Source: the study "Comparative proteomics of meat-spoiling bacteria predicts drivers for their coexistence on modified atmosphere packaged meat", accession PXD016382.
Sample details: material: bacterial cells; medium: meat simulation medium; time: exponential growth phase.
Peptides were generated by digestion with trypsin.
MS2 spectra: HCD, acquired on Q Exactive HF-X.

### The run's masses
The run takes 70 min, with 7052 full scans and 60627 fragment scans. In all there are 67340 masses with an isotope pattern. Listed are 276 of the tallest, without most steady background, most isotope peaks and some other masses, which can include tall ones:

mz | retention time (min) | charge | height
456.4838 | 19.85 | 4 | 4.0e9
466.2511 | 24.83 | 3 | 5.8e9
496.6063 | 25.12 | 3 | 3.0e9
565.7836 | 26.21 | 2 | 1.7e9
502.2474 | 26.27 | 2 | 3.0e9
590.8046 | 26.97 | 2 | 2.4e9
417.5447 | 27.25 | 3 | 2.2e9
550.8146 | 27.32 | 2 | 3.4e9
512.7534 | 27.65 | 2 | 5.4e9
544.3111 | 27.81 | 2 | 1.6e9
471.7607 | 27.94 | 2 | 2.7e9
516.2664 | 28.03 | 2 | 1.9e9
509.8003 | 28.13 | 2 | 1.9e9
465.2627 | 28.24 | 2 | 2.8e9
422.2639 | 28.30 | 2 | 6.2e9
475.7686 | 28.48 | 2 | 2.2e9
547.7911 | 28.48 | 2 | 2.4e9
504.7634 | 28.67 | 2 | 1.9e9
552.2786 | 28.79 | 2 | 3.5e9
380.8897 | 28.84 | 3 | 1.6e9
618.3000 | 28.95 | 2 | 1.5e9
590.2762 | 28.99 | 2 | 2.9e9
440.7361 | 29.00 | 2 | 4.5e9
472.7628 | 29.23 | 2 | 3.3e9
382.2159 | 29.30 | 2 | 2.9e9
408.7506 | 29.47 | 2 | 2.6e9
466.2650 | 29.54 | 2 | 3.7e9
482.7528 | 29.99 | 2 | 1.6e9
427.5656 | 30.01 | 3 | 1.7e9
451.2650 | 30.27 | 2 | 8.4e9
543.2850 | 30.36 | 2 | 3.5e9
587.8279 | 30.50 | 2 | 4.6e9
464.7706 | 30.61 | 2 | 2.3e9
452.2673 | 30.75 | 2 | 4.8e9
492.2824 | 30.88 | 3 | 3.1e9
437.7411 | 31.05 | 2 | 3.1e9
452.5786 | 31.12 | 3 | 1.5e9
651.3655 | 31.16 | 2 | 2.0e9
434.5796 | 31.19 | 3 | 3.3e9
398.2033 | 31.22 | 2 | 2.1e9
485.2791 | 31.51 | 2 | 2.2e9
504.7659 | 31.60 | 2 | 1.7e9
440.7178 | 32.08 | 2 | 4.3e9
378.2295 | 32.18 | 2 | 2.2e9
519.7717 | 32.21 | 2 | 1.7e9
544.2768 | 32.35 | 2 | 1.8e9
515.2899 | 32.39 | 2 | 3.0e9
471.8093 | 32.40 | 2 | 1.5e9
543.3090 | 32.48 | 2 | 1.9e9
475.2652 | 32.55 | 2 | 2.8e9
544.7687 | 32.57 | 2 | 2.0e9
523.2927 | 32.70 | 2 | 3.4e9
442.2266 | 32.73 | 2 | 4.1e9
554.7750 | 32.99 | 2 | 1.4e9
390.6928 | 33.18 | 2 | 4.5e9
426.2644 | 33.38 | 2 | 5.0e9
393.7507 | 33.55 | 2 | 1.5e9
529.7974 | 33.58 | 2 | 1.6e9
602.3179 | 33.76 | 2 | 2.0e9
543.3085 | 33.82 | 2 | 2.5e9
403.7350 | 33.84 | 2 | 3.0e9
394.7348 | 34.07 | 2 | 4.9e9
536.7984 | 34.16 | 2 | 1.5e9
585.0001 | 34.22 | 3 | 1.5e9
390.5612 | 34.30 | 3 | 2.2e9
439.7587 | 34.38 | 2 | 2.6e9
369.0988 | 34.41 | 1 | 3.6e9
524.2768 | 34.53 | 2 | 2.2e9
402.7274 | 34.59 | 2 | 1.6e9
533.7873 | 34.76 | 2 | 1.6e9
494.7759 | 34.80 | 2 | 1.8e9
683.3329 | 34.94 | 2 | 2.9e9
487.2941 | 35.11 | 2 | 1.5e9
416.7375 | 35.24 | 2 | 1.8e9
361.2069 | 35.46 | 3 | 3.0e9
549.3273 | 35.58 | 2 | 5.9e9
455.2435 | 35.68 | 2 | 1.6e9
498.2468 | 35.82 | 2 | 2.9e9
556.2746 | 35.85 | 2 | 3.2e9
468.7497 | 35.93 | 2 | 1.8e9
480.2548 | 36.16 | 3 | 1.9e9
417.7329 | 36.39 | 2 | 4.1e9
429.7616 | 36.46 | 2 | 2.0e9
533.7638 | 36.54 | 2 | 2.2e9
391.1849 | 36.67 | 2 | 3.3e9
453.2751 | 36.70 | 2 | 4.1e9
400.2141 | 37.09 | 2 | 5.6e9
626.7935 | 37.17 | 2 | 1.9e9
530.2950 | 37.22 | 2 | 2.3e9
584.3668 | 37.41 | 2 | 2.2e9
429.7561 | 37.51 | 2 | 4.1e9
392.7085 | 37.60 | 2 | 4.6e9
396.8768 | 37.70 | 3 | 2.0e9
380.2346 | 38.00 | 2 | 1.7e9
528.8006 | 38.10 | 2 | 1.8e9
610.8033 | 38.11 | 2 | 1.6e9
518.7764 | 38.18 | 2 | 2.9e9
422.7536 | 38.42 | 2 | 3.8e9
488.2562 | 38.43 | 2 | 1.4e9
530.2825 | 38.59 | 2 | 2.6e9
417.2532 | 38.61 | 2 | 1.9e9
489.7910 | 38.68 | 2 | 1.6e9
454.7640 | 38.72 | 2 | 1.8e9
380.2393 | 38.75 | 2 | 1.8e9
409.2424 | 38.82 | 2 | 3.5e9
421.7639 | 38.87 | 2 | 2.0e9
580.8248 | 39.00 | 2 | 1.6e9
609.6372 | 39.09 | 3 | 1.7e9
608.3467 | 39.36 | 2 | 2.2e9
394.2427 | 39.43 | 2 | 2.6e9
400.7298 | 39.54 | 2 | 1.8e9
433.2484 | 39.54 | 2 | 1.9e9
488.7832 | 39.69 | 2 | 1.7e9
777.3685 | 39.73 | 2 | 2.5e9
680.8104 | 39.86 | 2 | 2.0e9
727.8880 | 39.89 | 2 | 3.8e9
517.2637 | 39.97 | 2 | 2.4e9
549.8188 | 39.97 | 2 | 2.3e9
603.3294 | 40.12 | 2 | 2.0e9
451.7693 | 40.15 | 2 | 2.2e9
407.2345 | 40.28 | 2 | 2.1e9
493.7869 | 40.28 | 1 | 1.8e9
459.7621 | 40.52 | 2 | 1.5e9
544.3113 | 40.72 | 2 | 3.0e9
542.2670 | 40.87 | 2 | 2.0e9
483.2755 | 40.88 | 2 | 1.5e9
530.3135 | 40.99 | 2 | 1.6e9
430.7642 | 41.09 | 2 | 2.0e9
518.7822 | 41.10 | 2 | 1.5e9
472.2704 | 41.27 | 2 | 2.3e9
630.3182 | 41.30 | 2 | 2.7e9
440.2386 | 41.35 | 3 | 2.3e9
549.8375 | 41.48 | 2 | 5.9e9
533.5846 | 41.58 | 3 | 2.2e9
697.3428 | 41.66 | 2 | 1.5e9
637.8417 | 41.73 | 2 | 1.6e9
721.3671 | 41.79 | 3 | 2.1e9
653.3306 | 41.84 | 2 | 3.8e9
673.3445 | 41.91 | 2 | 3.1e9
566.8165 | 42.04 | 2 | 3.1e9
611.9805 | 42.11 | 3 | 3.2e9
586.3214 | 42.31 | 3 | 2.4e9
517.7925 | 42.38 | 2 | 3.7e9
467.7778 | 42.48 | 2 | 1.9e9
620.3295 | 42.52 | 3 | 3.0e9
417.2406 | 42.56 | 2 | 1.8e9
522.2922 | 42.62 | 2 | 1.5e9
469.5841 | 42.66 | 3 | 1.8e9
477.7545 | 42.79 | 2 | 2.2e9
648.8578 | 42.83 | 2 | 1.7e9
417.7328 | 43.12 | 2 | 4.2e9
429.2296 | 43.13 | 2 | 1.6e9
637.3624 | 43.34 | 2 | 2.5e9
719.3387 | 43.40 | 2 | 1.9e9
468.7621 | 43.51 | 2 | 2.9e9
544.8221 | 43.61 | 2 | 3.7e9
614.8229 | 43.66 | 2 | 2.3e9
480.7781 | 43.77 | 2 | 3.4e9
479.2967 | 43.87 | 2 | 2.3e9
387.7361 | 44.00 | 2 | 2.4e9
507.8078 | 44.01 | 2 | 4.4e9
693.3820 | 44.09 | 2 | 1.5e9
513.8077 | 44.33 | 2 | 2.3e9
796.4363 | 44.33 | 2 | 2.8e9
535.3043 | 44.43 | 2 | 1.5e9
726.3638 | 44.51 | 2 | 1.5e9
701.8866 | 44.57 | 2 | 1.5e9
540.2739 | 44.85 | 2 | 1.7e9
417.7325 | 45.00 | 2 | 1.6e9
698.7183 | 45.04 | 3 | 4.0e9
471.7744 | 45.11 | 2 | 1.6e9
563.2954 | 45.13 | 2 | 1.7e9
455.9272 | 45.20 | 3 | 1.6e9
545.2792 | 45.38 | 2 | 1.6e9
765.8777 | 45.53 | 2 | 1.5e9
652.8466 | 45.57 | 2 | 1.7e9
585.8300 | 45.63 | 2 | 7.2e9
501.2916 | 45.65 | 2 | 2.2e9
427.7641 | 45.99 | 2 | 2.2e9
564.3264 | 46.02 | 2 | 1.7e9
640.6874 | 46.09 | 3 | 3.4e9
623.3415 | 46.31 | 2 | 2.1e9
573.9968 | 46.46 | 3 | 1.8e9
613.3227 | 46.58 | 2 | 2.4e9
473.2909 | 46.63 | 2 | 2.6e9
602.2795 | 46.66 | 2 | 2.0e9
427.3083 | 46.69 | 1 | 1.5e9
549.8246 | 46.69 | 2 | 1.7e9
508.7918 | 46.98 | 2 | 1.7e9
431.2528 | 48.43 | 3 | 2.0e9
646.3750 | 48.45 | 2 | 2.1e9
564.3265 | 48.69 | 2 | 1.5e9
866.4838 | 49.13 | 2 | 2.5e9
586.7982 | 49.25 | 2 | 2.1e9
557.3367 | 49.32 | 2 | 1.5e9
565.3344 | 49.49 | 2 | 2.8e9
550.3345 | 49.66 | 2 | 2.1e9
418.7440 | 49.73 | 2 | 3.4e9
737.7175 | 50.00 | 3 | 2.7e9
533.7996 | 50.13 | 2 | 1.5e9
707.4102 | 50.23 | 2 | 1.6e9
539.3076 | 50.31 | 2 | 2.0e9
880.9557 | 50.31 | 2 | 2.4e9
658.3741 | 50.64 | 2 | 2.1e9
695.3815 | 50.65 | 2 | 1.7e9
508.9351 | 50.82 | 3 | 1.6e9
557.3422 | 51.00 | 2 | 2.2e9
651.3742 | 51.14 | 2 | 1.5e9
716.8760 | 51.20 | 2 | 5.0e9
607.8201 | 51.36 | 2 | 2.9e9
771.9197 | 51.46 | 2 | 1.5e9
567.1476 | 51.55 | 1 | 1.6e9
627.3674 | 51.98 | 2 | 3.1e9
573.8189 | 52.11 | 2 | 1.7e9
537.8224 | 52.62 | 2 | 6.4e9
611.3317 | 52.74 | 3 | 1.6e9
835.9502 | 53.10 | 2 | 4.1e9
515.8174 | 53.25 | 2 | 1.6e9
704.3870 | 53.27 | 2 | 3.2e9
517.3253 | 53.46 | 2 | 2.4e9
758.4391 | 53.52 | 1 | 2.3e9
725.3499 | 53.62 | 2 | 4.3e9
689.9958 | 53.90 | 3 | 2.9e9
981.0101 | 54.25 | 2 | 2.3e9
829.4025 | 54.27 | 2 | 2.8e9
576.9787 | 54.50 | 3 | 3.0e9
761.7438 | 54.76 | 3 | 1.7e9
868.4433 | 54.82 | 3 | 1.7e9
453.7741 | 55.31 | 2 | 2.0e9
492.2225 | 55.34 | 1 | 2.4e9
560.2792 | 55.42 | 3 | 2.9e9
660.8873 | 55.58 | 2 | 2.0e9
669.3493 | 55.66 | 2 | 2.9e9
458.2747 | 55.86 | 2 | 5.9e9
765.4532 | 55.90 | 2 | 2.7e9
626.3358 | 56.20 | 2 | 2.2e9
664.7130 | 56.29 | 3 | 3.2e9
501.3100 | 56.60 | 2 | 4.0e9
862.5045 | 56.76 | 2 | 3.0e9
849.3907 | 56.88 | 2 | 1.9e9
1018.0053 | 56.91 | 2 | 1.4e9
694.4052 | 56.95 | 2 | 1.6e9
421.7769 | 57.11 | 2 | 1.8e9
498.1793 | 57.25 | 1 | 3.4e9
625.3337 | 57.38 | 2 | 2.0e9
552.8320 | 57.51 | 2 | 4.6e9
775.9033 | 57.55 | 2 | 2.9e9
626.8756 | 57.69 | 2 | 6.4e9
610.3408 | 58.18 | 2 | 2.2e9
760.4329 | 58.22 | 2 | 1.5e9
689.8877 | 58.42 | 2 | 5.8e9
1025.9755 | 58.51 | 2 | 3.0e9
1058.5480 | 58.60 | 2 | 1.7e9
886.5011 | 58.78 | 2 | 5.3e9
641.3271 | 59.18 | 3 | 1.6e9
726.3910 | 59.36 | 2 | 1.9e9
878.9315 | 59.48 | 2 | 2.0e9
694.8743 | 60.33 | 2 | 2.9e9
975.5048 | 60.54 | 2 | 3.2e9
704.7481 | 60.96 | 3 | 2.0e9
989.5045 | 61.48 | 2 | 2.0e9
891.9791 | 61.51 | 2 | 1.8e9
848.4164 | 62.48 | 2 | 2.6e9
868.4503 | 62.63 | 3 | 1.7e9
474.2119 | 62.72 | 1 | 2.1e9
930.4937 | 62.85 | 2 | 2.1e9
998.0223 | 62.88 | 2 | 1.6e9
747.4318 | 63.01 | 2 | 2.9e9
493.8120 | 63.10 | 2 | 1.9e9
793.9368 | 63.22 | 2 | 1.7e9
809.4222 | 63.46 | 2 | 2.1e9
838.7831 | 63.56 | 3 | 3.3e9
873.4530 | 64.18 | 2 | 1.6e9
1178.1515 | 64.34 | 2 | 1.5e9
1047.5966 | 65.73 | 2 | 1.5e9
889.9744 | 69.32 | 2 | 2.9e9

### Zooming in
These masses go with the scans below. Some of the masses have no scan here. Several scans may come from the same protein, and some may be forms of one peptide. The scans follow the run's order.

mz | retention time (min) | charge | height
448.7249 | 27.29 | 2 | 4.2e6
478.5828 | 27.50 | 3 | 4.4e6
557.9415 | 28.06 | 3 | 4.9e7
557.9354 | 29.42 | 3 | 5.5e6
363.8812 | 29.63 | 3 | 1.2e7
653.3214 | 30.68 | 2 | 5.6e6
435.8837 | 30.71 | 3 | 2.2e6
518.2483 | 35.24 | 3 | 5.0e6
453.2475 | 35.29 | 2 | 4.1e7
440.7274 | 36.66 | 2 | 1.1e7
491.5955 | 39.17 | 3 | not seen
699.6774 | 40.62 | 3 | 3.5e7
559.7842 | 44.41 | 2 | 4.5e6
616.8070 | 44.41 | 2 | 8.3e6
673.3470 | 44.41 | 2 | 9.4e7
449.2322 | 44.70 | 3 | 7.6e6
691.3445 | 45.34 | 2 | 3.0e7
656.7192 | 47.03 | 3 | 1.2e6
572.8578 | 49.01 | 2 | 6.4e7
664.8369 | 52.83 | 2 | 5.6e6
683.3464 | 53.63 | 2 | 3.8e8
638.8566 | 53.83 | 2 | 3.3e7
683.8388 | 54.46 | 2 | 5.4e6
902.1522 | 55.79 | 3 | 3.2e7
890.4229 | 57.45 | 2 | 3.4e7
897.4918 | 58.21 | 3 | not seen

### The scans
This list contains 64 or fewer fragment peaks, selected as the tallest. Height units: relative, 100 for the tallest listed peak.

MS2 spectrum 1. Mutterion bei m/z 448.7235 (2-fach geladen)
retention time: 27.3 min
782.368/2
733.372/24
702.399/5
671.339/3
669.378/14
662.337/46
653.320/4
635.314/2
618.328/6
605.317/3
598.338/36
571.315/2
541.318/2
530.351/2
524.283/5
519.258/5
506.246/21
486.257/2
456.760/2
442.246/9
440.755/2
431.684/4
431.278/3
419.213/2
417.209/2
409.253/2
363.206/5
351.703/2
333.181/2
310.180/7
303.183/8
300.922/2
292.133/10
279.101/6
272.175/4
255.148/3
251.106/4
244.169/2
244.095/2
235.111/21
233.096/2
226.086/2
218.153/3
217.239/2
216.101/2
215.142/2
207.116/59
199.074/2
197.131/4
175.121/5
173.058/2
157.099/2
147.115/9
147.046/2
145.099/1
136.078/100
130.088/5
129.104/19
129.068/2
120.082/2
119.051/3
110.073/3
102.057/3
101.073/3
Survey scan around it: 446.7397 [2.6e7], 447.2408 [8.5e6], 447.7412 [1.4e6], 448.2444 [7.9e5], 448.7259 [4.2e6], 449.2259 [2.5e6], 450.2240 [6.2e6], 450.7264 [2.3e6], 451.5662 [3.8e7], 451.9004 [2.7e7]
Best match: YAGVSM[+15.9949]PR
Confidence: confident, 99%
From: Molecular chaperone (KII88_00655, A0AB35FXB8)
Explained peaks: internal-AG-CO at 101.073, internal-AG at 129.068, internal-GV-CO at 129.104, Imm-Y at 136.078, internal-GV at 157.099, y1 at 175.121, a2 at 207.116, b2 at 235.111, y2-NH3 at 255.148, y2 at 272.175, b3 at 292.133, y3 at 419.213, y4-CH4SO at 442.246, y4 at 506.246, y5-CH4SO at 541.318, y6-CH4SO at 598.338, y5 at 605.317, y6 at 662.337, y7-CH4SO at 669.378, y7 at 733.372

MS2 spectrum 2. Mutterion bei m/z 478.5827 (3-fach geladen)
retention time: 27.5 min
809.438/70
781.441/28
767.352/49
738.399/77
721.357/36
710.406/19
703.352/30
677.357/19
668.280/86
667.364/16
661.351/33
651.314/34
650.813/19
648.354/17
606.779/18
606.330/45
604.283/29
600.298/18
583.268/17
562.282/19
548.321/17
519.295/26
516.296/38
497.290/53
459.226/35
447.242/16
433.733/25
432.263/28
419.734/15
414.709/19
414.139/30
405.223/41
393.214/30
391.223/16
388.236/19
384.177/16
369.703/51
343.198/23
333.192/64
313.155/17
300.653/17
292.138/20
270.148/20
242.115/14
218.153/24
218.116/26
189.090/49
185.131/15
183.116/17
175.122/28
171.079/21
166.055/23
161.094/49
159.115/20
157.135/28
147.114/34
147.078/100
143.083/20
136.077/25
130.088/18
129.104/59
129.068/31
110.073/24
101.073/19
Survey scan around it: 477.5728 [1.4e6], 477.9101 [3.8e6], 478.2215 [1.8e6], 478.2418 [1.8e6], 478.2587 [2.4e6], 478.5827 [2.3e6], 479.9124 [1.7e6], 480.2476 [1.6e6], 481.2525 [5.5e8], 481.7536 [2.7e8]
Best match: KGHYNIDSSVASR
Confidence: confident, 99%
From: Molecular chaperone (KII88_00655, A0AB35FXB8)
Explained peaks: Imm-H at 110.073, Imm-Y at 136.077, y1 at 175.122, b5-NH3 2+ at 292.138, b5 2+ at 300.653, y3 at 333.192, b7 2+ at 414.709, y4 at 432.263, y5 at 519.295, b5-NH3 at 583.268, b5 at 600.298, y6 at 606.330, y7-H2O at 703.352, y7 at 721.357

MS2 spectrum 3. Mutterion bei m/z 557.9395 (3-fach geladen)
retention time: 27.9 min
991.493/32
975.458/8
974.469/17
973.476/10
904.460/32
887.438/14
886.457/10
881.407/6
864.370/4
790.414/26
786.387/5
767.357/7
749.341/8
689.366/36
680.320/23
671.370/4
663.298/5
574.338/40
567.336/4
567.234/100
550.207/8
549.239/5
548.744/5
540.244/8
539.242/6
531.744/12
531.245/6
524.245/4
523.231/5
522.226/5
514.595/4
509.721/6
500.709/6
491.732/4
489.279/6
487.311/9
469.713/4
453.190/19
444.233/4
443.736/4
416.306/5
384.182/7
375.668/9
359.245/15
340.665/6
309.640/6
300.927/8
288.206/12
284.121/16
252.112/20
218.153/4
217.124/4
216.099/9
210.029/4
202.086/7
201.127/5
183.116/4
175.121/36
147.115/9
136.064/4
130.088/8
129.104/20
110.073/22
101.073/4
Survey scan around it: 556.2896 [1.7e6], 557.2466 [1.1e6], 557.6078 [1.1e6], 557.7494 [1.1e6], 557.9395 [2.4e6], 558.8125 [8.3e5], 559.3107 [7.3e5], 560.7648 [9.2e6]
Best match: HNSNNLSNTDSQALR via the M+1 peak
Confidence: confident, 99%
From: Molecular chaperone (KII88_00655, A0AB35FXB8)
Explained peaks: Imm-Q at 101.073, Imm-H at 110.073, y1 at 175.121, internal-LS-H2O at 183.116, internal-LS at 201.127, internal-NS at 202.086, internal-NT at 216.099, b2 at 252.112, b5 2+ at 284.121, y2 at 288.206, b6 2+ at 340.665, y3 at 359.245, b7-NH3 2+ at 375.668, b7 2+ at 384.182, b4 at 453.190, b9 2+ at 491.732, a5 at 539.242, a5 isotope at 540.244, b10 2+ at 549.239, b5-NH3 at 550.207, b5 at 567.234, y5 at 574.338, b6-NH3 at 663.298, b6 at 680.320, y6 at 689.366, b7-H2O at 749.341, b7 at 767.357, y7 at 790.414, b8-NH3 at 864.370, y8-H2O at 886.457, y8-NH3 at 887.438, y8 at 904.460, y9-H2O at 973.476, y9-NH3 at 974.469, y9 at 991.493

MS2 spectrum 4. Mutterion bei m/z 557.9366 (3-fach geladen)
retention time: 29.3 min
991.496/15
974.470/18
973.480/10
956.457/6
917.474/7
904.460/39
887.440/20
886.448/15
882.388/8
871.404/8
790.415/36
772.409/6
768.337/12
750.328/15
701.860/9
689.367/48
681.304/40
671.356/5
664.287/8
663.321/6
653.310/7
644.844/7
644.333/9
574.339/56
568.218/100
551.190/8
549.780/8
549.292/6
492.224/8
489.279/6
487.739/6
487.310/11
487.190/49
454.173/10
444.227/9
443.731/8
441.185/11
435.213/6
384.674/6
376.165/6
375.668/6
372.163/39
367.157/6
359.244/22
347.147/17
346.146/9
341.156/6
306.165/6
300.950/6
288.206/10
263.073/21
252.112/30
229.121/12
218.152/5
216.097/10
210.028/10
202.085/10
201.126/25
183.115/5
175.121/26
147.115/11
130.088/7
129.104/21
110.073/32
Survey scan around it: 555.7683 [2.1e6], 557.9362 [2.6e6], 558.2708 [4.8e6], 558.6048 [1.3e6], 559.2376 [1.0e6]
Best match: HNSN[+0.9840]NLSNTDSQALR
Confidence: fairly confident, 85%
Alternatives: HN[+0.9840]SNNLSNTDSQALR, doubtful, 5%; HNSNN[+0.9840]LSNTDSQALR, doubtful, 5%
The doubt is over which residue is modified.
From: Molecular chaperone (KII88_00655, A0AB35FXB8)
Explained peaks for the first candidate: Imm-H at 110.073, y1 at 175.121, internal-LS-H2O at 183.115, internal-LS at 201.126, internal-NS at 202.085, b2 at 252.112, y2 at 288.206, b6 2+ at 341.156, y3 at 359.244, b7-H2O 2+ at 375.668, b7 2+ at 384.674, y8-H2O 2+ at 443.731, b4 at 454.173, y4 at 487.310, y9-NH3 2+ at 487.739, b9 2+ at 492.224, b5-NH3 at 551.190, b5 at 568.218, y5 at 574.339, a6 at 653.310, y6-H2O at 671.356, b6 at 681.304, y6 at 689.367, b7-H2O at 750.328, b7 at 768.337, y7-H2O at 772.409, y7 at 790.415, b8 at 882.388, y8-H2O at 886.448, y8-NH3 at 887.440, y8 at 904.460, y9-H2O at 973.480, y9-NH3 at 974.470, y9 at 991.496

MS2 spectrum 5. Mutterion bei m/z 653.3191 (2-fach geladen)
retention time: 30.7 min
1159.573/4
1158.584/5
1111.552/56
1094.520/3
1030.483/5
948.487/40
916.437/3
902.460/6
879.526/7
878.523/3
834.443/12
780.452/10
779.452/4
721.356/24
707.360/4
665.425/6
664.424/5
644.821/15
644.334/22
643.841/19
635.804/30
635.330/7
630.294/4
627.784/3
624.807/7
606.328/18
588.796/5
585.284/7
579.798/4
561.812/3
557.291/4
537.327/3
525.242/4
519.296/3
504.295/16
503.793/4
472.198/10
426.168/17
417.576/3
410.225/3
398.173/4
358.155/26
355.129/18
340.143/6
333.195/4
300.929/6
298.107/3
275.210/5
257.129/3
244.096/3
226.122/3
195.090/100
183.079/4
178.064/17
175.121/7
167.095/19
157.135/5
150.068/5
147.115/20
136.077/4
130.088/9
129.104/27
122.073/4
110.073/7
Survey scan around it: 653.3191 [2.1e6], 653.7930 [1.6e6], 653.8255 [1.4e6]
Against scan 2, this peptide measures about 128.10 Da lighter. Shared peaks include that scan's y1, y3, y5, y6 and y7. Shifted by that mass: that scan's b5 to 472.198 (b4 here).
Best match: GHYNIDSSVASR
Confidence: confident, 99%
From: Molecular chaperone (KII88_00655, A0AB35FXB8)
Explained peaks: Imm-H at 110.073, Imm-Y at 136.077, a2 at 167.095, y1 at 175.121, b2 at 195.090, y3 at 333.195, b3-H2O at 340.143, b3 at 358.155, b4 at 472.198, y5 at 519.296, a5 at 557.291, b5 at 585.284, y6 at 606.328, y11 2+ at 624.807, y7 at 721.356, y8 at 834.443, y9 at 948.487, y10-NH3 at 1094.520, y10 at 1111.552

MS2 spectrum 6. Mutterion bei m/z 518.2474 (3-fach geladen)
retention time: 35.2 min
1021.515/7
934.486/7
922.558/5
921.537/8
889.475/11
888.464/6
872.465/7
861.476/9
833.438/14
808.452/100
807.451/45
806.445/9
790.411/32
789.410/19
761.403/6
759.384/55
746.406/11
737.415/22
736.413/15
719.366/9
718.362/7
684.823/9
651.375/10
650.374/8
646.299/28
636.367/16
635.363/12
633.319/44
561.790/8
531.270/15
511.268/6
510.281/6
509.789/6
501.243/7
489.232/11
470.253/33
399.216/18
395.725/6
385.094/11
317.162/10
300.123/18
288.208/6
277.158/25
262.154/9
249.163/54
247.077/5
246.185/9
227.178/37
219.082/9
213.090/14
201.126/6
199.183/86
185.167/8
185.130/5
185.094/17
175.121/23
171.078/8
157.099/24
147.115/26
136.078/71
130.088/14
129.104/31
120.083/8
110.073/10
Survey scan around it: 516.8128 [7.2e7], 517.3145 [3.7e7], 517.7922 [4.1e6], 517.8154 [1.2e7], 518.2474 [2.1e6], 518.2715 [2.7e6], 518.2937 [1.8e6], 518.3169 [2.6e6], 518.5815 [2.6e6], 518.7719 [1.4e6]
Best match: SPDMTSTSLYAHSR
Confidence: confident, 99%
From: Integral membrane protein (C122C_0936, A0A9Q3SY54)
Explained peaks: Imm-H at 110.073, Imm-Y at 136.078, a2 at 157.099, y1 at 175.121, b2 at 185.094, y2 at 262.154, b3 at 300.123, y5 2+ at 317.162, y3 at 399.216, y4 at 470.253, y13 3+ at 489.232, y9 2+ at 511.268, y10 2+ at 561.790, y5 at 633.319, b12 2+ at 646.299, y12 2+ at 684.823, y6 at 746.406, y7 at 833.438, y8 at 934.486, y9 at 1021.515

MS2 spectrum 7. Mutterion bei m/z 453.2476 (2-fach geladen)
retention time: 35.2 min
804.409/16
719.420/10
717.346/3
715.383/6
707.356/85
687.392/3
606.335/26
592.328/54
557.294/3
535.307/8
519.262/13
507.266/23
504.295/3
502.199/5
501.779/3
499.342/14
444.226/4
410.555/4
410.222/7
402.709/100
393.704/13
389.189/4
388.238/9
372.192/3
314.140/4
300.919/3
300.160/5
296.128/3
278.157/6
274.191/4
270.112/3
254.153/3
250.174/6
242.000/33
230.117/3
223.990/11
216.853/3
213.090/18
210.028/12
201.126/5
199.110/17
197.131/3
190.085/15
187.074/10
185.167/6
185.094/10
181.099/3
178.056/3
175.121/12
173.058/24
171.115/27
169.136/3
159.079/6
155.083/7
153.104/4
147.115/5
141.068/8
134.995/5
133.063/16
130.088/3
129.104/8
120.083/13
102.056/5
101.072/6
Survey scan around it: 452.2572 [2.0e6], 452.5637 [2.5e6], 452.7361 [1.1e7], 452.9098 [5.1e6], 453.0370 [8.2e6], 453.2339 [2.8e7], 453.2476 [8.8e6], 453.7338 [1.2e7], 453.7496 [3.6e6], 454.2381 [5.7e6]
Best match: ADIVTQMK
Confidence: fairly confident, 90%
From: Molecular chaperone (KII88_00655, A0AB35FXB8)
Explained peaks: Imm-Q at 101.072, y1-H2O at 129.104, y1-NH3 at 130.088, y1 at 147.115, a2 at 159.079, b2 at 187.074, y2 at 278.157, b3 at 300.160, y3-NH3 at 389.189, y4 at 507.266, y5 at 606.335, y6 at 719.420
Likely interfering peptide: TPDGFNVR, 2+, precursor 453.23. Ions: y1 at 175.121, b2 at 199.110, y2 at 274.191, b3 at 314.140, y3 at 388.238, y4 at 535.307, y5 at 592.328, y6 at 707.356, y7 at 804.409

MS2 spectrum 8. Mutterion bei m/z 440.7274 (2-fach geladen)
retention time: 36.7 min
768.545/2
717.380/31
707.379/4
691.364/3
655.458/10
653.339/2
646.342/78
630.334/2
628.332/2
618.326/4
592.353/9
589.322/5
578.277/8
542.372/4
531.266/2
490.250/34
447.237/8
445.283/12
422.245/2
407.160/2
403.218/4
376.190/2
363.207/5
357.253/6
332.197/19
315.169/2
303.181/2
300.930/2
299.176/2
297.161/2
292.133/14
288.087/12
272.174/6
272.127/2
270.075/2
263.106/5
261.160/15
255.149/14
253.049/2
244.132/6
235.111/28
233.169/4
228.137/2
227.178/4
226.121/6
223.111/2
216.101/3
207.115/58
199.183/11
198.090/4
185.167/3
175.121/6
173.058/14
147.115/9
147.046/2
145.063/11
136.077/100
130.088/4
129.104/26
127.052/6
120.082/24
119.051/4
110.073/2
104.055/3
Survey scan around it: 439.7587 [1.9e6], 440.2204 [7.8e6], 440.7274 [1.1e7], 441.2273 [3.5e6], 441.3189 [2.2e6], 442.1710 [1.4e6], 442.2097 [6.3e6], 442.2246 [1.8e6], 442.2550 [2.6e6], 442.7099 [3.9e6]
Against scan 1, the neutral mass is about 15.99 Da lighter. Shared peaks include that scan's b2, b3, y1 and y2. Shifted by that mass: that scan's y3 to 403.218, y4 to 490.250, y5 to 589.322, y6 to 646.342, y7 to 717.380.
Best match: YAGVSMPR
Confidence: confident, 99%
From: Molecular chaperone (KII88_00655, A0AB35FXB8)
Explained peaks: Imm-M at 104.055, Imm-Y at 136.077, y1 at 175.121, a2 at 207.115, internal-GVS-H2O at 226.121, internal-AGV at 228.137, b2 at 235.111, internal-GVS at 244.132, y2-NH3 at 255.149, y2 at 272.174, b3 at 292.133, internal-AGVS at 315.169, y3 at 403.218, y4 at 490.250, y5 at 589.322, y6-H2O at 628.332, y6 at 646.342, y7 at 717.380
Likely interfering peptide: MKDGVVIMNASR, 3+, precursor 440.90. Ions: y4 at 447.237, b5 at 531.266, y5 at 578.277, b6 at 630.334, y6 at 691.364

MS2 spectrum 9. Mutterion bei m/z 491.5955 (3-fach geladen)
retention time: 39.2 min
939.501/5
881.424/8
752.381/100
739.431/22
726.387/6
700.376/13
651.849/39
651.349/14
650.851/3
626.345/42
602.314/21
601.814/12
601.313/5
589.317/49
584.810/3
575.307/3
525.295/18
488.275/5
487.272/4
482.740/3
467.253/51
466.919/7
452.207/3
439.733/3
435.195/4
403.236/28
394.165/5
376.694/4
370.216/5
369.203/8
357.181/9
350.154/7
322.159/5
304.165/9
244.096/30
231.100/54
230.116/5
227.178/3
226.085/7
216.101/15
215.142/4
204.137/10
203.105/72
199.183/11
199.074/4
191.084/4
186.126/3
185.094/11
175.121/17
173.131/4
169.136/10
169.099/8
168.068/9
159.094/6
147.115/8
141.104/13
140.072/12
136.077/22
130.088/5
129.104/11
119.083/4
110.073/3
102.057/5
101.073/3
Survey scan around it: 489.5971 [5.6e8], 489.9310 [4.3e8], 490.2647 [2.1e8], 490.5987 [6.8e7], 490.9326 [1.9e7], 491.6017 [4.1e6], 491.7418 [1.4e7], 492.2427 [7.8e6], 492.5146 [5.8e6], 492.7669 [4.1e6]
Best match: unknown

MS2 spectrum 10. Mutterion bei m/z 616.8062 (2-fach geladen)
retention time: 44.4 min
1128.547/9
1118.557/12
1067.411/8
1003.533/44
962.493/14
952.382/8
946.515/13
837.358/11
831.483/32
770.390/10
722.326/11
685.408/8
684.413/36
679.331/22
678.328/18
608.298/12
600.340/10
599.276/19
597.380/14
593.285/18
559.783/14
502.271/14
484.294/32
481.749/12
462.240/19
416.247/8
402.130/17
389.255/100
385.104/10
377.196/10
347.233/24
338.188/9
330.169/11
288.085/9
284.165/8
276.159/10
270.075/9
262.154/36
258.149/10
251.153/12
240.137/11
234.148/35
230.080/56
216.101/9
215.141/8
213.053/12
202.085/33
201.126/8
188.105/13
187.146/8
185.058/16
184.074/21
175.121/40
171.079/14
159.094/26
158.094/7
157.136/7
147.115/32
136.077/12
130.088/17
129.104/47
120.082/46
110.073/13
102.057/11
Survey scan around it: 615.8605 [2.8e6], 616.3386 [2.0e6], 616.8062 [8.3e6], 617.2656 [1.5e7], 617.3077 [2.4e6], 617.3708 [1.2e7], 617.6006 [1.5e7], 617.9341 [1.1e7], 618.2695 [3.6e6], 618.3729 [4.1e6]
Best match: NDGDFSLHLSK
Confidence: confident, 99%
From: Biotin carboxyl carrier protein of acetyl-CoA carboxylase (accB, A0AB35FYD1)
Explained peaks: Imm-H at 110.073, Imm-F at 120.082, y1-H2O at 129.104, y1-NH3 at 130.088, y1 at 147.115, internal-SL at 201.126, a2 at 202.085, b2-NH3 at 213.053, b2 at 230.080, y2 at 234.148, internal-LH at 251.153, b3-NH3 at 270.075, internal-DGD at 288.085, internal-SLH at 338.188, y3 at 347.233, b4-NH3 at 385.104, b4 at 402.130, y7 2+ at 416.247, y4 at 484.294, y9 2+ at 502.271, y10 2+ at 559.783, y5 at 597.380, prec-NH3 2+ at 608.298, y6 at 684.413, y7 at 831.483, y8 at 946.515, y9 at 1003.533, y10 at 1118.557

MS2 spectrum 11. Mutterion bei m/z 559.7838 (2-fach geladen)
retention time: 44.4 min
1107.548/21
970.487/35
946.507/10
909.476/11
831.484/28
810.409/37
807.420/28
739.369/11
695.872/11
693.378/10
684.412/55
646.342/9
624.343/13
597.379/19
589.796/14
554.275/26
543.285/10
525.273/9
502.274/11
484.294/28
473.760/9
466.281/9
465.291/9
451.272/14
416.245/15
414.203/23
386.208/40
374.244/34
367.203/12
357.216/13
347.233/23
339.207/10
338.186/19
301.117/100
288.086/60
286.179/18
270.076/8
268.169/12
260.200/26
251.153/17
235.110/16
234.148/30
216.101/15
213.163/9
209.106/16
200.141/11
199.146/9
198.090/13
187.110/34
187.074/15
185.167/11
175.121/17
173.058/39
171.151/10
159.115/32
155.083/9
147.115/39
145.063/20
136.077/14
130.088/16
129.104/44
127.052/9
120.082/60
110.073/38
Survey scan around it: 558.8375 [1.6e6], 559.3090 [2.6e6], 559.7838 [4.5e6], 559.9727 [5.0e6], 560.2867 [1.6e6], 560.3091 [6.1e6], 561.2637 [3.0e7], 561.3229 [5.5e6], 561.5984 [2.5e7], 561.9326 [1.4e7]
Compared with scan 10, this peptide measures about 114.04 Da lighter. The two peak together, so the shorter may have broken off the longer in the ion source. The peaks in common include that scan's y3, y4, y5, y6, y7, y7 2+, y8 and y9 2+. Moved by the same mass: that scan's b4 to 288.086 (b3 here).
Best match: DGDFSLHLSK
Confidence: confident, 99%
From: Biotin carboxyl carrier protein of acetyl-CoA carboxylase (accB, A0AB35FYD1)
Explained peaks: Imm-H at 110.073, Imm-F at 120.082, y1-H2O at 129.104, y1-NH3 at 130.088, a2 at 145.063, y1 at 147.115, b2 at 173.058, y2 at 234.148, b3-H2O at 270.076, b3 at 288.086, internal-SLH at 338.186, y3 at 347.233, y7 2+ at 416.245, internal-SLHL at 451.272, y4-H2O at 466.281, y8 2+ at 473.760, y4 at 484.294, y9 2+ at 502.274, y5 at 597.379, y6 at 684.412, y7 at 831.484, y8 at 946.507

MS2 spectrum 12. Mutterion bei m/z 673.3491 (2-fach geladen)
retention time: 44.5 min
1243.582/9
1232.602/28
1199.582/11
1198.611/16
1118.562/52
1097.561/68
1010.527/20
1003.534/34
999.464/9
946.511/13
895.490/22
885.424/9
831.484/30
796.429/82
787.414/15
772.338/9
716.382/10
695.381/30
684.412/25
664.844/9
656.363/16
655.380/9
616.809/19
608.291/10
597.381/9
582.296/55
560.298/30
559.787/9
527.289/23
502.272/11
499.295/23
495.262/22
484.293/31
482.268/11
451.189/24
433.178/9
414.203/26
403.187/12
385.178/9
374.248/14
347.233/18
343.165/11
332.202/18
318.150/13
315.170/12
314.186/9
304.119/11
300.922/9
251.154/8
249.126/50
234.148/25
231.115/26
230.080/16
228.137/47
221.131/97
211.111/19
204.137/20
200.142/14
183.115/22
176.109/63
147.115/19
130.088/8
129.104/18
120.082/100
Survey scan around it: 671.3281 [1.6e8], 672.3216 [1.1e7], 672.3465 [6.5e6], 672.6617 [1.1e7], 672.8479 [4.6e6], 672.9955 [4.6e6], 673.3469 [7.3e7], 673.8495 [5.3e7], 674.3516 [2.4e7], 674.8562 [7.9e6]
Relative to scan 10, this peptide measures about 113.09 Da heavier. The two peak together, so the shorter may have broken off the longer in the ion source. Recurring here: that scan's y5, y6, y7, y8, y9, y9 2+, y10 and y10 2+. Moved by the same mass: that scan's b2 to 343.165 (b3 here).
Best match: INDGDFSLHLSK
Confidence: confident, 99%
From: Biotin carboxyl carrier protein of acetyl-CoA carboxylase (accB, A0AB35FYD1)
Explained peaks: Imm-F at 120.082, y1-H2O at 129.104, y1-NH3 at 130.088, y1 at 147.115, a2 at 200.142, b2-NH3 at 211.111, b2 at 228.137, y2 at 234.148, a3 at 315.170, b3 at 343.165, y3 at 347.233, y4 at 484.293, y9 2+ at 502.272, y10 2+ at 559.787, y5 at 597.381, y11-NH3 2+ at 608.291, y11 2+ at 616.809, y6 at 684.412, y7 at 831.484, y8 at 946.511, b9 at 999.464, y9 at 1003.534, y10 at 1118.562, b11 at 1199.582, y11 at 1232.602
Likely interfering peptide: FTSDVTLSYQGK, 2+, precursor 673.34. Ions: y2 at 204.137, b2 at 249.126, b4 at 451.189, y4 at 495.262, y5 at 582.296, y6 at 695.381, y7 at 796.429, y9 at 1010.527, y10 at 1097.561, y11 at 1198.611

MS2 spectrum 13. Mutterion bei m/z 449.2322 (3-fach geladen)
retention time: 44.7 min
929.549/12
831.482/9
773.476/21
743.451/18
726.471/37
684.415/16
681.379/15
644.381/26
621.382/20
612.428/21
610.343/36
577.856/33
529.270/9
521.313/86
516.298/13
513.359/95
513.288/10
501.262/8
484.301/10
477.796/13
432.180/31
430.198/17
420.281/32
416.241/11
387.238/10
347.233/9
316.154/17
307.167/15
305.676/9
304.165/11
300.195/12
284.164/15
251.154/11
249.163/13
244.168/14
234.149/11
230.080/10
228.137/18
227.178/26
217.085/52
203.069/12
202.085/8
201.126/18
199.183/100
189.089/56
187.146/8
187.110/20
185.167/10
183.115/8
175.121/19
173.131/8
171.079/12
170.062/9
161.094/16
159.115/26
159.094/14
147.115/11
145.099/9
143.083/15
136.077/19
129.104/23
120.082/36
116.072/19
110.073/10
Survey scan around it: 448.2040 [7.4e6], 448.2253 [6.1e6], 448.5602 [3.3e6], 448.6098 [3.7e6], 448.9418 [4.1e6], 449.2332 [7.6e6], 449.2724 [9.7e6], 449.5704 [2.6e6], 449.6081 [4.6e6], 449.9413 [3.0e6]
The same neutral mass as scan 12, at another charge and at about the same time. Shared peaks include scan 12's b2, y1, y2, y3, y6 and y7.
Best match: INDGDFSLHLSK
Confidence: fairly confident, 90%
From: Biotin carboxyl carrier protein of acetyl-CoA carboxylase (accB, A0AB35FYD1)
Explained peaks: Imm-H at 110.073, Imm-F at 120.082, y1-H2O at 129.104, y1 at 147.115, b2 at 228.137, y2 at 234.149, y3 at 347.233, y7 2+ at 416.241, y6 at 684.415, y7 at 831.482

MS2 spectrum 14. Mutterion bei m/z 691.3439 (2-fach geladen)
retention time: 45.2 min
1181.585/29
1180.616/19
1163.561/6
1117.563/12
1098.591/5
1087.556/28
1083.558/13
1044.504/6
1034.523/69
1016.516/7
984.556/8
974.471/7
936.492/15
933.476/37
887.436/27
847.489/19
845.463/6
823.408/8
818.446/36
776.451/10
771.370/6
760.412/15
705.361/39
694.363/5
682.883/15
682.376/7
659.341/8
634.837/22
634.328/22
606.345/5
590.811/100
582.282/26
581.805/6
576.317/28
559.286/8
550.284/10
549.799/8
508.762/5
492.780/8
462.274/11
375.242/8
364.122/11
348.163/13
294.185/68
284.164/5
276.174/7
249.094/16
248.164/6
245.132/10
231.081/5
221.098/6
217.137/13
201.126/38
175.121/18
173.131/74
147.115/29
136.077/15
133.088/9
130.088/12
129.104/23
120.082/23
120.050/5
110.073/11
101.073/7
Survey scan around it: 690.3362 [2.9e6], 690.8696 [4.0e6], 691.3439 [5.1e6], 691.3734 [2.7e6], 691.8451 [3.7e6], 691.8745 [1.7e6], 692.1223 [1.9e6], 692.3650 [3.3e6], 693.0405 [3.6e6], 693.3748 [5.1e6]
Best match: SLM[+15.9949]TDLENSSLR
Confidence: confident, 99%
From: Biotin carboxyl carrier protein of acetyl-CoA carboxylase (accB, A0AB35FYD1)
Explained peaks: a2 at 173.131, y1 at 175.121, b2 at 201.126, b3-CH4SO at 284.164, b3 at 348.163, internal-M[+15.9949]TD at 364.122, y3 at 375.242, y4 at 462.274, y9-H2O 2+ at 508.762, y5-NH3 at 559.286, y5 at 576.317, y10-H2O 2+ at 582.282, prec-CH4SO 2+ at 659.341, y6 at 705.361, y7 at 818.446, y8 at 933.476, y9-H2O at 1016.516, y9 at 1034.523, y10-CH4SO at 1117.563
Likely interfering peptide: LSPFLEREDFK, 2+, precursor 690.87. Ions: y1 at 147.115, y2 at 294.185, y5 at 694.363, y6 at 823.408, y7 at 936.492, y8 at 1083.558, b9 at 1087.556, y9 at 1180.616

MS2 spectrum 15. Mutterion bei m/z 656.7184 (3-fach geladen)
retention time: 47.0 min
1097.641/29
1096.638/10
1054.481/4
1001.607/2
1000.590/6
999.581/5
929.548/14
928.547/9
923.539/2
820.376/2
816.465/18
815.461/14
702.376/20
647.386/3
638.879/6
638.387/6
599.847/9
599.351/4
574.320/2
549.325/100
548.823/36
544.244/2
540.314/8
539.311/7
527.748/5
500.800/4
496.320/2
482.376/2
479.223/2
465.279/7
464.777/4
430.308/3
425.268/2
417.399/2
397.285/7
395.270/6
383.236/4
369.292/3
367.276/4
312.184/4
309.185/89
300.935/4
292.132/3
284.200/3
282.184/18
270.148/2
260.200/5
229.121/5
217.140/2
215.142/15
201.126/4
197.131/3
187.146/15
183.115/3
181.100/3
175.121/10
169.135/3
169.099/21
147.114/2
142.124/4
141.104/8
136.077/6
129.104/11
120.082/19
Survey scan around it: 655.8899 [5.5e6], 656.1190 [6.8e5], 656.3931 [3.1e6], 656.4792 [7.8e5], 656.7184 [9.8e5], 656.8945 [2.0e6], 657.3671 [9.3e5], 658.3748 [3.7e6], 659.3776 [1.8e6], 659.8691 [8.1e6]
Best match: not identified

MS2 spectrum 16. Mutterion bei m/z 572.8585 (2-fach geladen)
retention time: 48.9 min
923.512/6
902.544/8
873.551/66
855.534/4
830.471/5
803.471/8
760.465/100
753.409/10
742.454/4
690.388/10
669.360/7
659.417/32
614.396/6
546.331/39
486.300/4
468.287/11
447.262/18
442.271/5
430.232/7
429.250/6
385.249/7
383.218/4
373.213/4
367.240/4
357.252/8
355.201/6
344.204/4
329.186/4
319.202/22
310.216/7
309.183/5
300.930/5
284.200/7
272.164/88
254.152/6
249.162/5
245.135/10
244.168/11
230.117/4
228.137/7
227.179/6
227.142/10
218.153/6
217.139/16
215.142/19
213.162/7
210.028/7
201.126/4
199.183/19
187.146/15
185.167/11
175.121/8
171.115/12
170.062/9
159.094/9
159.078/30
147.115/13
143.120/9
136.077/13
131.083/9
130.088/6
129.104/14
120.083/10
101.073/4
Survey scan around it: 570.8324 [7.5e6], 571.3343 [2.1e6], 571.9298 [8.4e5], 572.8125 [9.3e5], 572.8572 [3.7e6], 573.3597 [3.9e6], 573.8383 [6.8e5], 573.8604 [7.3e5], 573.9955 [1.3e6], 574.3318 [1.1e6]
Best match: TGIITIVQTAK
Confidence: confident, 99%
From: Molecular chaperone (KII88_00655, A0AB35FXB8)
Explained peaks: Imm-Q at 101.073, y1-H2O at 129.104, y1-NH3 at 130.088, a2 at 131.083, internal-GI-CO at 143.120, y1 at 147.115, b2 at 159.078, internal-GI at 171.115, internal-IV-CO at 185.167, internal-IT-CO at 187.146, internal-II-CO at 199.183, y2-NH3 at 201.126, internal-IV at 213.162, internal-IT at 215.142, y2 at 218.153, internal-II at 227.179, internal-VQ at 228.137, internal-QT at 230.117, a3 at 244.168, b3-H2O at 254.152, b3 at 272.164, internal-GII at 284.200, y3 at 319.202, internal-VQT at 329.186, a4 at 357.252, b4-H2O at 367.240, b4 at 385.249, y4-H2O at 429.250, y4-NH3 at 430.232, internal-TIVQ at 442.271, y4 at 447.262, b5-H2O at 468.287, b5 at 486.300, y5 at 546.331, y6 at 659.417, y7-H2O at 742.454, y7 at 760.465, y8-H2O at 855.534, y8 at 873.551

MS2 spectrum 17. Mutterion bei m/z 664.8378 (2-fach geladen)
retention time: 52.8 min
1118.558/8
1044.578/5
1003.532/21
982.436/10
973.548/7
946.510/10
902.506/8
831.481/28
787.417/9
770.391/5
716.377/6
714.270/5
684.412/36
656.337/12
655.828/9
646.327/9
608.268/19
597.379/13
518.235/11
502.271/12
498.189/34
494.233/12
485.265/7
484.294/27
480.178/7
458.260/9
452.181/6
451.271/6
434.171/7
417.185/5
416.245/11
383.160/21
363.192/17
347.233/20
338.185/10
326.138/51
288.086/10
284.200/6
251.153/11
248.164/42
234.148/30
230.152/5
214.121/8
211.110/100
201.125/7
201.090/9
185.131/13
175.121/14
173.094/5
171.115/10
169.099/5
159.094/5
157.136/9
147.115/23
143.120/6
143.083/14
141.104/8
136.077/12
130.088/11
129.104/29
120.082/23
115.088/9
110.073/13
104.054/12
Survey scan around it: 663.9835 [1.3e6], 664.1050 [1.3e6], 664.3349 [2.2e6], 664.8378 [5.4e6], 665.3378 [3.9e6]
Relative to scan 13, the neutral mass is about 17.01 Da lighter. Recurring here: that scan's y1, y2, y3, y6, y7 and y7 2+.
Best match: IN[-17.0265]DGDFSLHLSK
Confidence: leaning, 75%
From: Biotin carboxyl carrier protein of acetyl-CoA carboxylase (accB, A0AB35FYD1), if the peptide is right
Explained peaks: Imm-H at 110.073, Imm-F at 120.082, y1-H2O at 129.104, y1-NH3 at 130.088, y1 at 147.115, internal-SL at 201.125, b2 at 211.110, y2 at 234.148, internal-LH at 251.153, internal-DGD at 288.086, b3 at 326.138, internal-SLH at 338.185, y3 at 347.233, b4 at 383.160, y7 2+ at 416.245, internal-SLHL at 451.271, b5-H2O at 480.178, y4 at 484.294, b5 at 498.189, y9 2+ at 502.271, y5 at 597.379, prec-H2O 2+ at 655.828, y6 at 684.412, y7 at 831.481, y8 at 946.510, b9 at 982.436, y9 at 1003.532, y10 at 1118.558

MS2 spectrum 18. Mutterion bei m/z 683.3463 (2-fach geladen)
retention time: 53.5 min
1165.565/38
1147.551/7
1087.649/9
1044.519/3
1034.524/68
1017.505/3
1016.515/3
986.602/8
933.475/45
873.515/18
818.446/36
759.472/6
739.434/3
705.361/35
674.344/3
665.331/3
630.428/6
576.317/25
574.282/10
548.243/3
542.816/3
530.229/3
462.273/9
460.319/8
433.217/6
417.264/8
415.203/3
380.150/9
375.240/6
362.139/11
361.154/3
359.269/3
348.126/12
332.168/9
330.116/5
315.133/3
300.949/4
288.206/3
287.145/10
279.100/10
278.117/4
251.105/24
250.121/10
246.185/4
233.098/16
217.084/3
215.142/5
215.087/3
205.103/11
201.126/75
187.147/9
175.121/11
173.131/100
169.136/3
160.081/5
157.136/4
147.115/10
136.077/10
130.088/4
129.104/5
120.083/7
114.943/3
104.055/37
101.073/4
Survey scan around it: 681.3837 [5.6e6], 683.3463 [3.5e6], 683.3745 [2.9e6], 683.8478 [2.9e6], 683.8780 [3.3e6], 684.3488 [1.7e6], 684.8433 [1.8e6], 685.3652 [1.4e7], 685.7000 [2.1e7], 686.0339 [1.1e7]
Relative to scan 14, this peptide measures about 16.00 Da lighter. The peaks in common include that scan's y1, y3, y4, y5, y6, y7, y8 and y9. Shifted by that mass: scan 14's b3 to 332.168.
Best match: SLMTDLENSSLR
Confidence: confident, 99%
From: Biotin carboxyl carrier protein of acetyl-CoA carboxylase (accB, A0AB35FYD1)
Explained peaks: Imm-M at 104.055, a2 at 173.131, y1 at 175.121, b2 at 201.126, internal-MT-CO at 205.103, internal-MT-H2O at 215.087, internal-TD at 217.084, internal-MT at 233.098, y2 at 288.206, internal-MTD-H2O at 330.116, b3 at 332.168, internal-MTD at 348.126, y3 at 375.240, b4-H2O at 415.203, b4 at 433.217, y4 at 462.273, b5-H2O at 530.229, b5 at 548.243, y10-H2O 2+ at 574.282, y5 at 576.317, prec-H2O 2+ at 674.344, y6 at 705.361, y7 at 818.446, y8 at 933.475, y9-H2O at 1016.515, y9-NH3 at 1017.505, y9 at 1034.524, y10-H2O at 1147.551, y10 at 1165.565

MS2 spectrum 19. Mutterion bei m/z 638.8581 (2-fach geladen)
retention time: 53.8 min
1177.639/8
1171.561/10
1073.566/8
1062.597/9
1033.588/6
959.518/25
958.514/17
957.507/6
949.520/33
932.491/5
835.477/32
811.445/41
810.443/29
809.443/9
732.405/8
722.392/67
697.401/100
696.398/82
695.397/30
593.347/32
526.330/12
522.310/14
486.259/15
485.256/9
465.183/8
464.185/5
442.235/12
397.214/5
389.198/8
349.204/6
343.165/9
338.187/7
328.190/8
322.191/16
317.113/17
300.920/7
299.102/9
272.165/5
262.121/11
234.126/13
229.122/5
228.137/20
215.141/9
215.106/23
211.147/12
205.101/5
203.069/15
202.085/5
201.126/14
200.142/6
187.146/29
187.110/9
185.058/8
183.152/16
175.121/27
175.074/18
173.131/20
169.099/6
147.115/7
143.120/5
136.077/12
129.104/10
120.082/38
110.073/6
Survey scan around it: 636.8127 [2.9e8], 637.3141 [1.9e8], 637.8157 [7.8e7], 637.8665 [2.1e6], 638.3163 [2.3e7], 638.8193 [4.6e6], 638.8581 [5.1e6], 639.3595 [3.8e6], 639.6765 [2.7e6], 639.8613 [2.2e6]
Best match: VDLNIEAAIYR
Confidence: confident, 99%
From: Molecular chaperone (KII88_00655, A0AB35FXB8)
Explained peaks: Imm-Y at 136.077, y1 at 175.121, a2 at 187.110, b2 at 215.106, b3 at 328.190, y2 at 338.187, internal-DLN at 343.165, b4 at 442.235, y4 at 522.310, y5 at 593.347, y6 at 722.392, y7 at 835.477, y8-NH3 at 932.491, y8 at 949.520, y9 at 1062.597, y10 at 1177.639

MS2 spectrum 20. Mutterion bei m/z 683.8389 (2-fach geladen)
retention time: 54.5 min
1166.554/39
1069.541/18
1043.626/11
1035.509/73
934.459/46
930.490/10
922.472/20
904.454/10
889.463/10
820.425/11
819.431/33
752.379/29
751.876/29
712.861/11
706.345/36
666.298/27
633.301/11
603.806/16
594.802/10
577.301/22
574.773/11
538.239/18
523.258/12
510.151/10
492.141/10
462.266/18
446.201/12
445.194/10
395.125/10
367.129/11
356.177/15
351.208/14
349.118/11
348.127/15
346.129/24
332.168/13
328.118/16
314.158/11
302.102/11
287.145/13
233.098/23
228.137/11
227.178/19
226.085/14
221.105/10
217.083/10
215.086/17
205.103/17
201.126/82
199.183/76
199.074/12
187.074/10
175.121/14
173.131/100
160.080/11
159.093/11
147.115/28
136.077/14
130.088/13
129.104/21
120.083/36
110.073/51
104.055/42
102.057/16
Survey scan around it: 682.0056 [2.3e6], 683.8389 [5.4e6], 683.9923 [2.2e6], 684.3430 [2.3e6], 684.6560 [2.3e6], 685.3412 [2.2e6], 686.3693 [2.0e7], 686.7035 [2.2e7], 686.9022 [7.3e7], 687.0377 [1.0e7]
Compared with scan 18, the neutral mass is about 0.99 Da heavier. Recurring here: scan 18's b2, b3 and y1. Moved by the same mass: scan 18's y5 to 577.301, y6 to 706.345, y7 to 819.431, y8 to 934.459, y9 to 1035.509.
Best match: SLMTDLEN[+0.9840]SSLR
Confidence: confident, 98%
From: Biotin carboxyl carrier protein of acetyl-CoA carboxylase (accB, A0AB35FYD1)
Explained peaks: Imm-E at 102.057, Imm-M at 104.055, a2 at 173.131, y1 at 175.121, b2 at 201.126, b3-H2O at 314.158, b3 at 332.168, internal-MTD at 348.127, y10-H2O 2+ at 574.773, y5 at 577.301, y6 at 706.345, y7 at 819.431, y8 at 934.459, y9 at 1035.509, y10 at 1166.554

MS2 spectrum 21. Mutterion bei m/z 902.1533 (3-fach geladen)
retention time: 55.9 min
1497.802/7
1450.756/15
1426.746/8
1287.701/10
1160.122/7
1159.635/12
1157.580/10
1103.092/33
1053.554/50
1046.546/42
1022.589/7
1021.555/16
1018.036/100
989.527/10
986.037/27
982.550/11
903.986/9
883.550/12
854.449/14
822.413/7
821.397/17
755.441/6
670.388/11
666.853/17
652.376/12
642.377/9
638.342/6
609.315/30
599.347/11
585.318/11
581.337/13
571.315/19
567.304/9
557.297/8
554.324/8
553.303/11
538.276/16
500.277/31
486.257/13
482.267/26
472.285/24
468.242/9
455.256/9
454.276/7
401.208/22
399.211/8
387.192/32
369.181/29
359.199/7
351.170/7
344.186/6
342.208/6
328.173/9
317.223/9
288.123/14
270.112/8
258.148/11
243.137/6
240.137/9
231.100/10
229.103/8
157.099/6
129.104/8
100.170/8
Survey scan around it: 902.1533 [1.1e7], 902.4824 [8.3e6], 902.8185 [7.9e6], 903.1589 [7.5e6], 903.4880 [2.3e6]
Best match: VGTEIVAPMVGTVYLQPKPDAPM[+15.9949]FK
Confidence: confident, 99%
From: a variant or close relative of Biotin carboxyl carrier protein of acetyl-CoA carboxylase (accB, A0AB35FYD1)
Explained peaks: a2 at 129.104, b2 at 157.099, internal-PM at 229.103, internal-TE at 231.100, b3-H2O at 240.137, internal-EI at 243.137, b3 at 258.148, internal-GTE-H2O at 270.112, internal-GTE at 288.123, internal-PMV at 328.173, internal-EIV at 342.208, internal-TEI at 344.186, a4 at 359.199, b4-H2O at 369.181, b4 at 387.192, internal-VAPM at 399.211, internal-GTEI at 401.208, a5 at 472.285, b5-H2O at 482.267, b5 at 500.277, y4 at 538.276, b6-H2O at 581.337, internal-PMVGTV at 585.318, b6 at 599.347, y5 at 609.315, b7-H2O at 652.376, b7 at 670.388, y7 at 821.397, y15 2+ at 854.449, y16 2+ at 903.986, b19-NH3 2+ at 982.550, y18-CH4SO 2+ at 986.037, y18 2+ at 1018.036, y19-CH4SO 2+ at 1021.555, y9 at 1046.546, y19 2+ at 1053.554, y20 2+ at 1103.092, y10-NH3 at 1157.580, y21 2+ at 1159.635, y11 at 1287.701, y12 at 1450.756

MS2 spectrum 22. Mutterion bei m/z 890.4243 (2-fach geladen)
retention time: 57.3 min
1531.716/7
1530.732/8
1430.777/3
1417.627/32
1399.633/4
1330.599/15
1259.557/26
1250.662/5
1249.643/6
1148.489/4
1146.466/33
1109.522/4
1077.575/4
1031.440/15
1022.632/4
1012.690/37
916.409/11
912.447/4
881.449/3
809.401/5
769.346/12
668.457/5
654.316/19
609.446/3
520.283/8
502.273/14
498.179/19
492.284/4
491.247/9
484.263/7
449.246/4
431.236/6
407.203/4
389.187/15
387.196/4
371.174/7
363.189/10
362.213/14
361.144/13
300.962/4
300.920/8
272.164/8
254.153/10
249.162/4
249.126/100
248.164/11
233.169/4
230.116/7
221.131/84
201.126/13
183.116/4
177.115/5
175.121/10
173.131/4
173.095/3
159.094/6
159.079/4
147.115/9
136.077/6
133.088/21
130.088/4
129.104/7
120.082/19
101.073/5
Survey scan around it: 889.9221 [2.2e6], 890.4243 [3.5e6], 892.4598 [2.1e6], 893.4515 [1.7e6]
Best match: TFISALDDFDYQDTK via the M+1 peak
Confidence: confident, 99%
From: Molecular chaperone (KII88_00655, A0AB35FXB8)
Explained peaks: Imm-Q at 101.073, Imm-F at 120.082, y1-H2O at 129.104, y1-NH3 at 130.088, Imm-Y at 136.077, y1 at 147.115, internal-SA at 159.079, internal-IS-CO at 173.131, internal-IS-H2O at 183.116, internal-IS at 201.126, a2 at 221.131, y2 at 248.164, b2 at 249.126, internal-ISA-H2O at 254.153, internal-ISA at 272.164, b3 at 362.213, y3 at 363.189, b4-H2O at 431.236, b4 at 449.246, y4 at 491.247, a5 at 492.284, b5-H2O at 502.273, b5 at 520.283, y5 at 654.316, y6 at 769.346, y7 at 916.409, y8 at 1031.440, y9 at 1146.466, y10 at 1259.557, y11 at 1330.599, b12-NH3 at 1399.633, y12 at 1417.627, y13 at 1530.732

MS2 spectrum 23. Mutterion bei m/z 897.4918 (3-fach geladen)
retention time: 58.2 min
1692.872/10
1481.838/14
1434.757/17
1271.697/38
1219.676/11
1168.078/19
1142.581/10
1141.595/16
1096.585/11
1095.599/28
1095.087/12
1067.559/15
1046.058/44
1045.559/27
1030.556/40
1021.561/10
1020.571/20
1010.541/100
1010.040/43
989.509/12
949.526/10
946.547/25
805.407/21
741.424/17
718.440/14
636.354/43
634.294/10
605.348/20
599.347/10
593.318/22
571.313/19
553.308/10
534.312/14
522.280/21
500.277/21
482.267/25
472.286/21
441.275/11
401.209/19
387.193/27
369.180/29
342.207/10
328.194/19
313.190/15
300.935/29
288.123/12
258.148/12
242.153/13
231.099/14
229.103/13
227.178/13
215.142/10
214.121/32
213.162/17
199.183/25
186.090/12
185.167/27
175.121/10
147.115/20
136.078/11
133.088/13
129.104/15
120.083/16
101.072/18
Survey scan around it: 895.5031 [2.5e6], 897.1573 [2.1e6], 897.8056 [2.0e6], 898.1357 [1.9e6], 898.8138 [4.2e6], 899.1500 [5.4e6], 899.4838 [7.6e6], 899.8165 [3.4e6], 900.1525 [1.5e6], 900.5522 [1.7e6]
Best match: VGTEIVAPMVGTVYLQPKPDAPMFK via the M+2 peak
Confidence: confident, 99%
From: a variant or close relative of Biotin carboxyl carrier protein of acetyl-CoA carboxylase (accB, A0AB35FYD1)
Explained peaks: Imm-Q at 101.072, Imm-F at 120.083, a2 at 129.104, Imm-Y at 136.078, y1 at 147.115, b3 at 258.148, internal-GTE at 288.123, internal-EIV at 342.207, b4-H2O at 369.180, b4 at 387.193, internal-GTEI at 401.209, a5 at 472.286, b5-H2O at 482.267, b5 at 500.277, y4 at 522.280, y5 at 593.318, b6 at 599.347, y11 2+ at 636.354, y7 at 805.407, y18 2+ at 1010.040, y18 2+ isotope at 1010.541, y9 at 1030.556, y19 2+ at 1045.559, y19 2+ isotope at 1046.058, y20 2+ at 1095.087, y10-NH3 at 1141.595, y11 at 1271.697, y12 at 1434.757

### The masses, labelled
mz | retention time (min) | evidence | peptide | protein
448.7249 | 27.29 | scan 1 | YAGVSM[+15.9949]PR | Molecular chaperone (A0AB35FXB8)
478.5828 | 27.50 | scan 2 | KGHYNIDSSVASR | Molecular chaperone (A0AB35FXB8)
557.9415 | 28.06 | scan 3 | HNSNNLSNTDSQALR via the M+1 peak | Molecular chaperone (A0AB35FXB8)
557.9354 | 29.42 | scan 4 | HNSN[+0.9840]NLSNTDSQALR (site uncertain) | Molecular chaperone (A0AB35FXB8)
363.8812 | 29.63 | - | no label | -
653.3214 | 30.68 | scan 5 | GHYNIDSSVASR | Molecular chaperone (A0AB35FXB8)
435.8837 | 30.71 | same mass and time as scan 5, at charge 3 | GHYNIDSSVASR | Molecular chaperone (A0AB35FXB8)
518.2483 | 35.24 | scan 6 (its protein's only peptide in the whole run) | SPDMTSTSLYAHSR | Integral membrane protein (A0A9Q3SY54) (rests on one peptide)
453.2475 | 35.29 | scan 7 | ADIVTQMK | Molecular chaperone (A0AB35FXB8)
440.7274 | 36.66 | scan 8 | YAGVSMPR | Molecular chaperone (A0AB35FXB8)
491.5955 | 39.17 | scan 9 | no label | -
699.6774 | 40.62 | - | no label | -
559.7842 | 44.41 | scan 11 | DGDFSLHLSK | accB
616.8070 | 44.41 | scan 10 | NDGDFSLHLSK | accB
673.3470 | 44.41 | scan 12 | INDGDFSLHLSK | accB
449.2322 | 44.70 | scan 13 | INDGDFSLHLSK | accB
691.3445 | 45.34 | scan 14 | SLM[+15.9949]TDLENSSLR | accB
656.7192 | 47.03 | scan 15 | no label | -
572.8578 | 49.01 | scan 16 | TGIITIVQTAK | Molecular chaperone (A0AB35FXB8)
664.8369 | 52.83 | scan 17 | IN[-17.0265]DGDFSLHLSK (uncertain) | accB, if the peptide is right
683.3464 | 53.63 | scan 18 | SLMTDLENSSLR | accB
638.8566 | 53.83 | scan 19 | VDLNIEAAIYR | Molecular chaperone (A0AB35FXB8)
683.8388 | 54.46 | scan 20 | SLMTDLEN[+0.9840]SSLR | accB
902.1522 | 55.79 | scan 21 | VGTEIVAPMVGTVYLQPKPDAPM[+15.9949]FK | a variant or close relative of accB
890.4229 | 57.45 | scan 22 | TFISALDDFDYQDTK via the M+1 peak | Molecular chaperone (A0AB35FXB8)
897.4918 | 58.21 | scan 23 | VGTEIVAPMVGTVYLQPKPDAPMFK via the M+2 peak | a variant or close relative of accB

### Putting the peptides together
- Scans 1, 2, 3, 4, 5, 7, 8, 16, 19 and 22: 8 peptides of Molecular chaperone (KII88_00655, A0AB35FXB8). These scans cover residues 28-35, 50-64, 79-93, 100-123 and 147-165 of its 172 residues.
- Scans 10, 11, 12, 13, 14, 18, 20, 21 and 23: 5 peptides of Biotin carboxyl carrier protein of acetyl-CoA carboxylase (accB, A0AB35FYD1) or of its close relatives. Scan 17 may belong here too.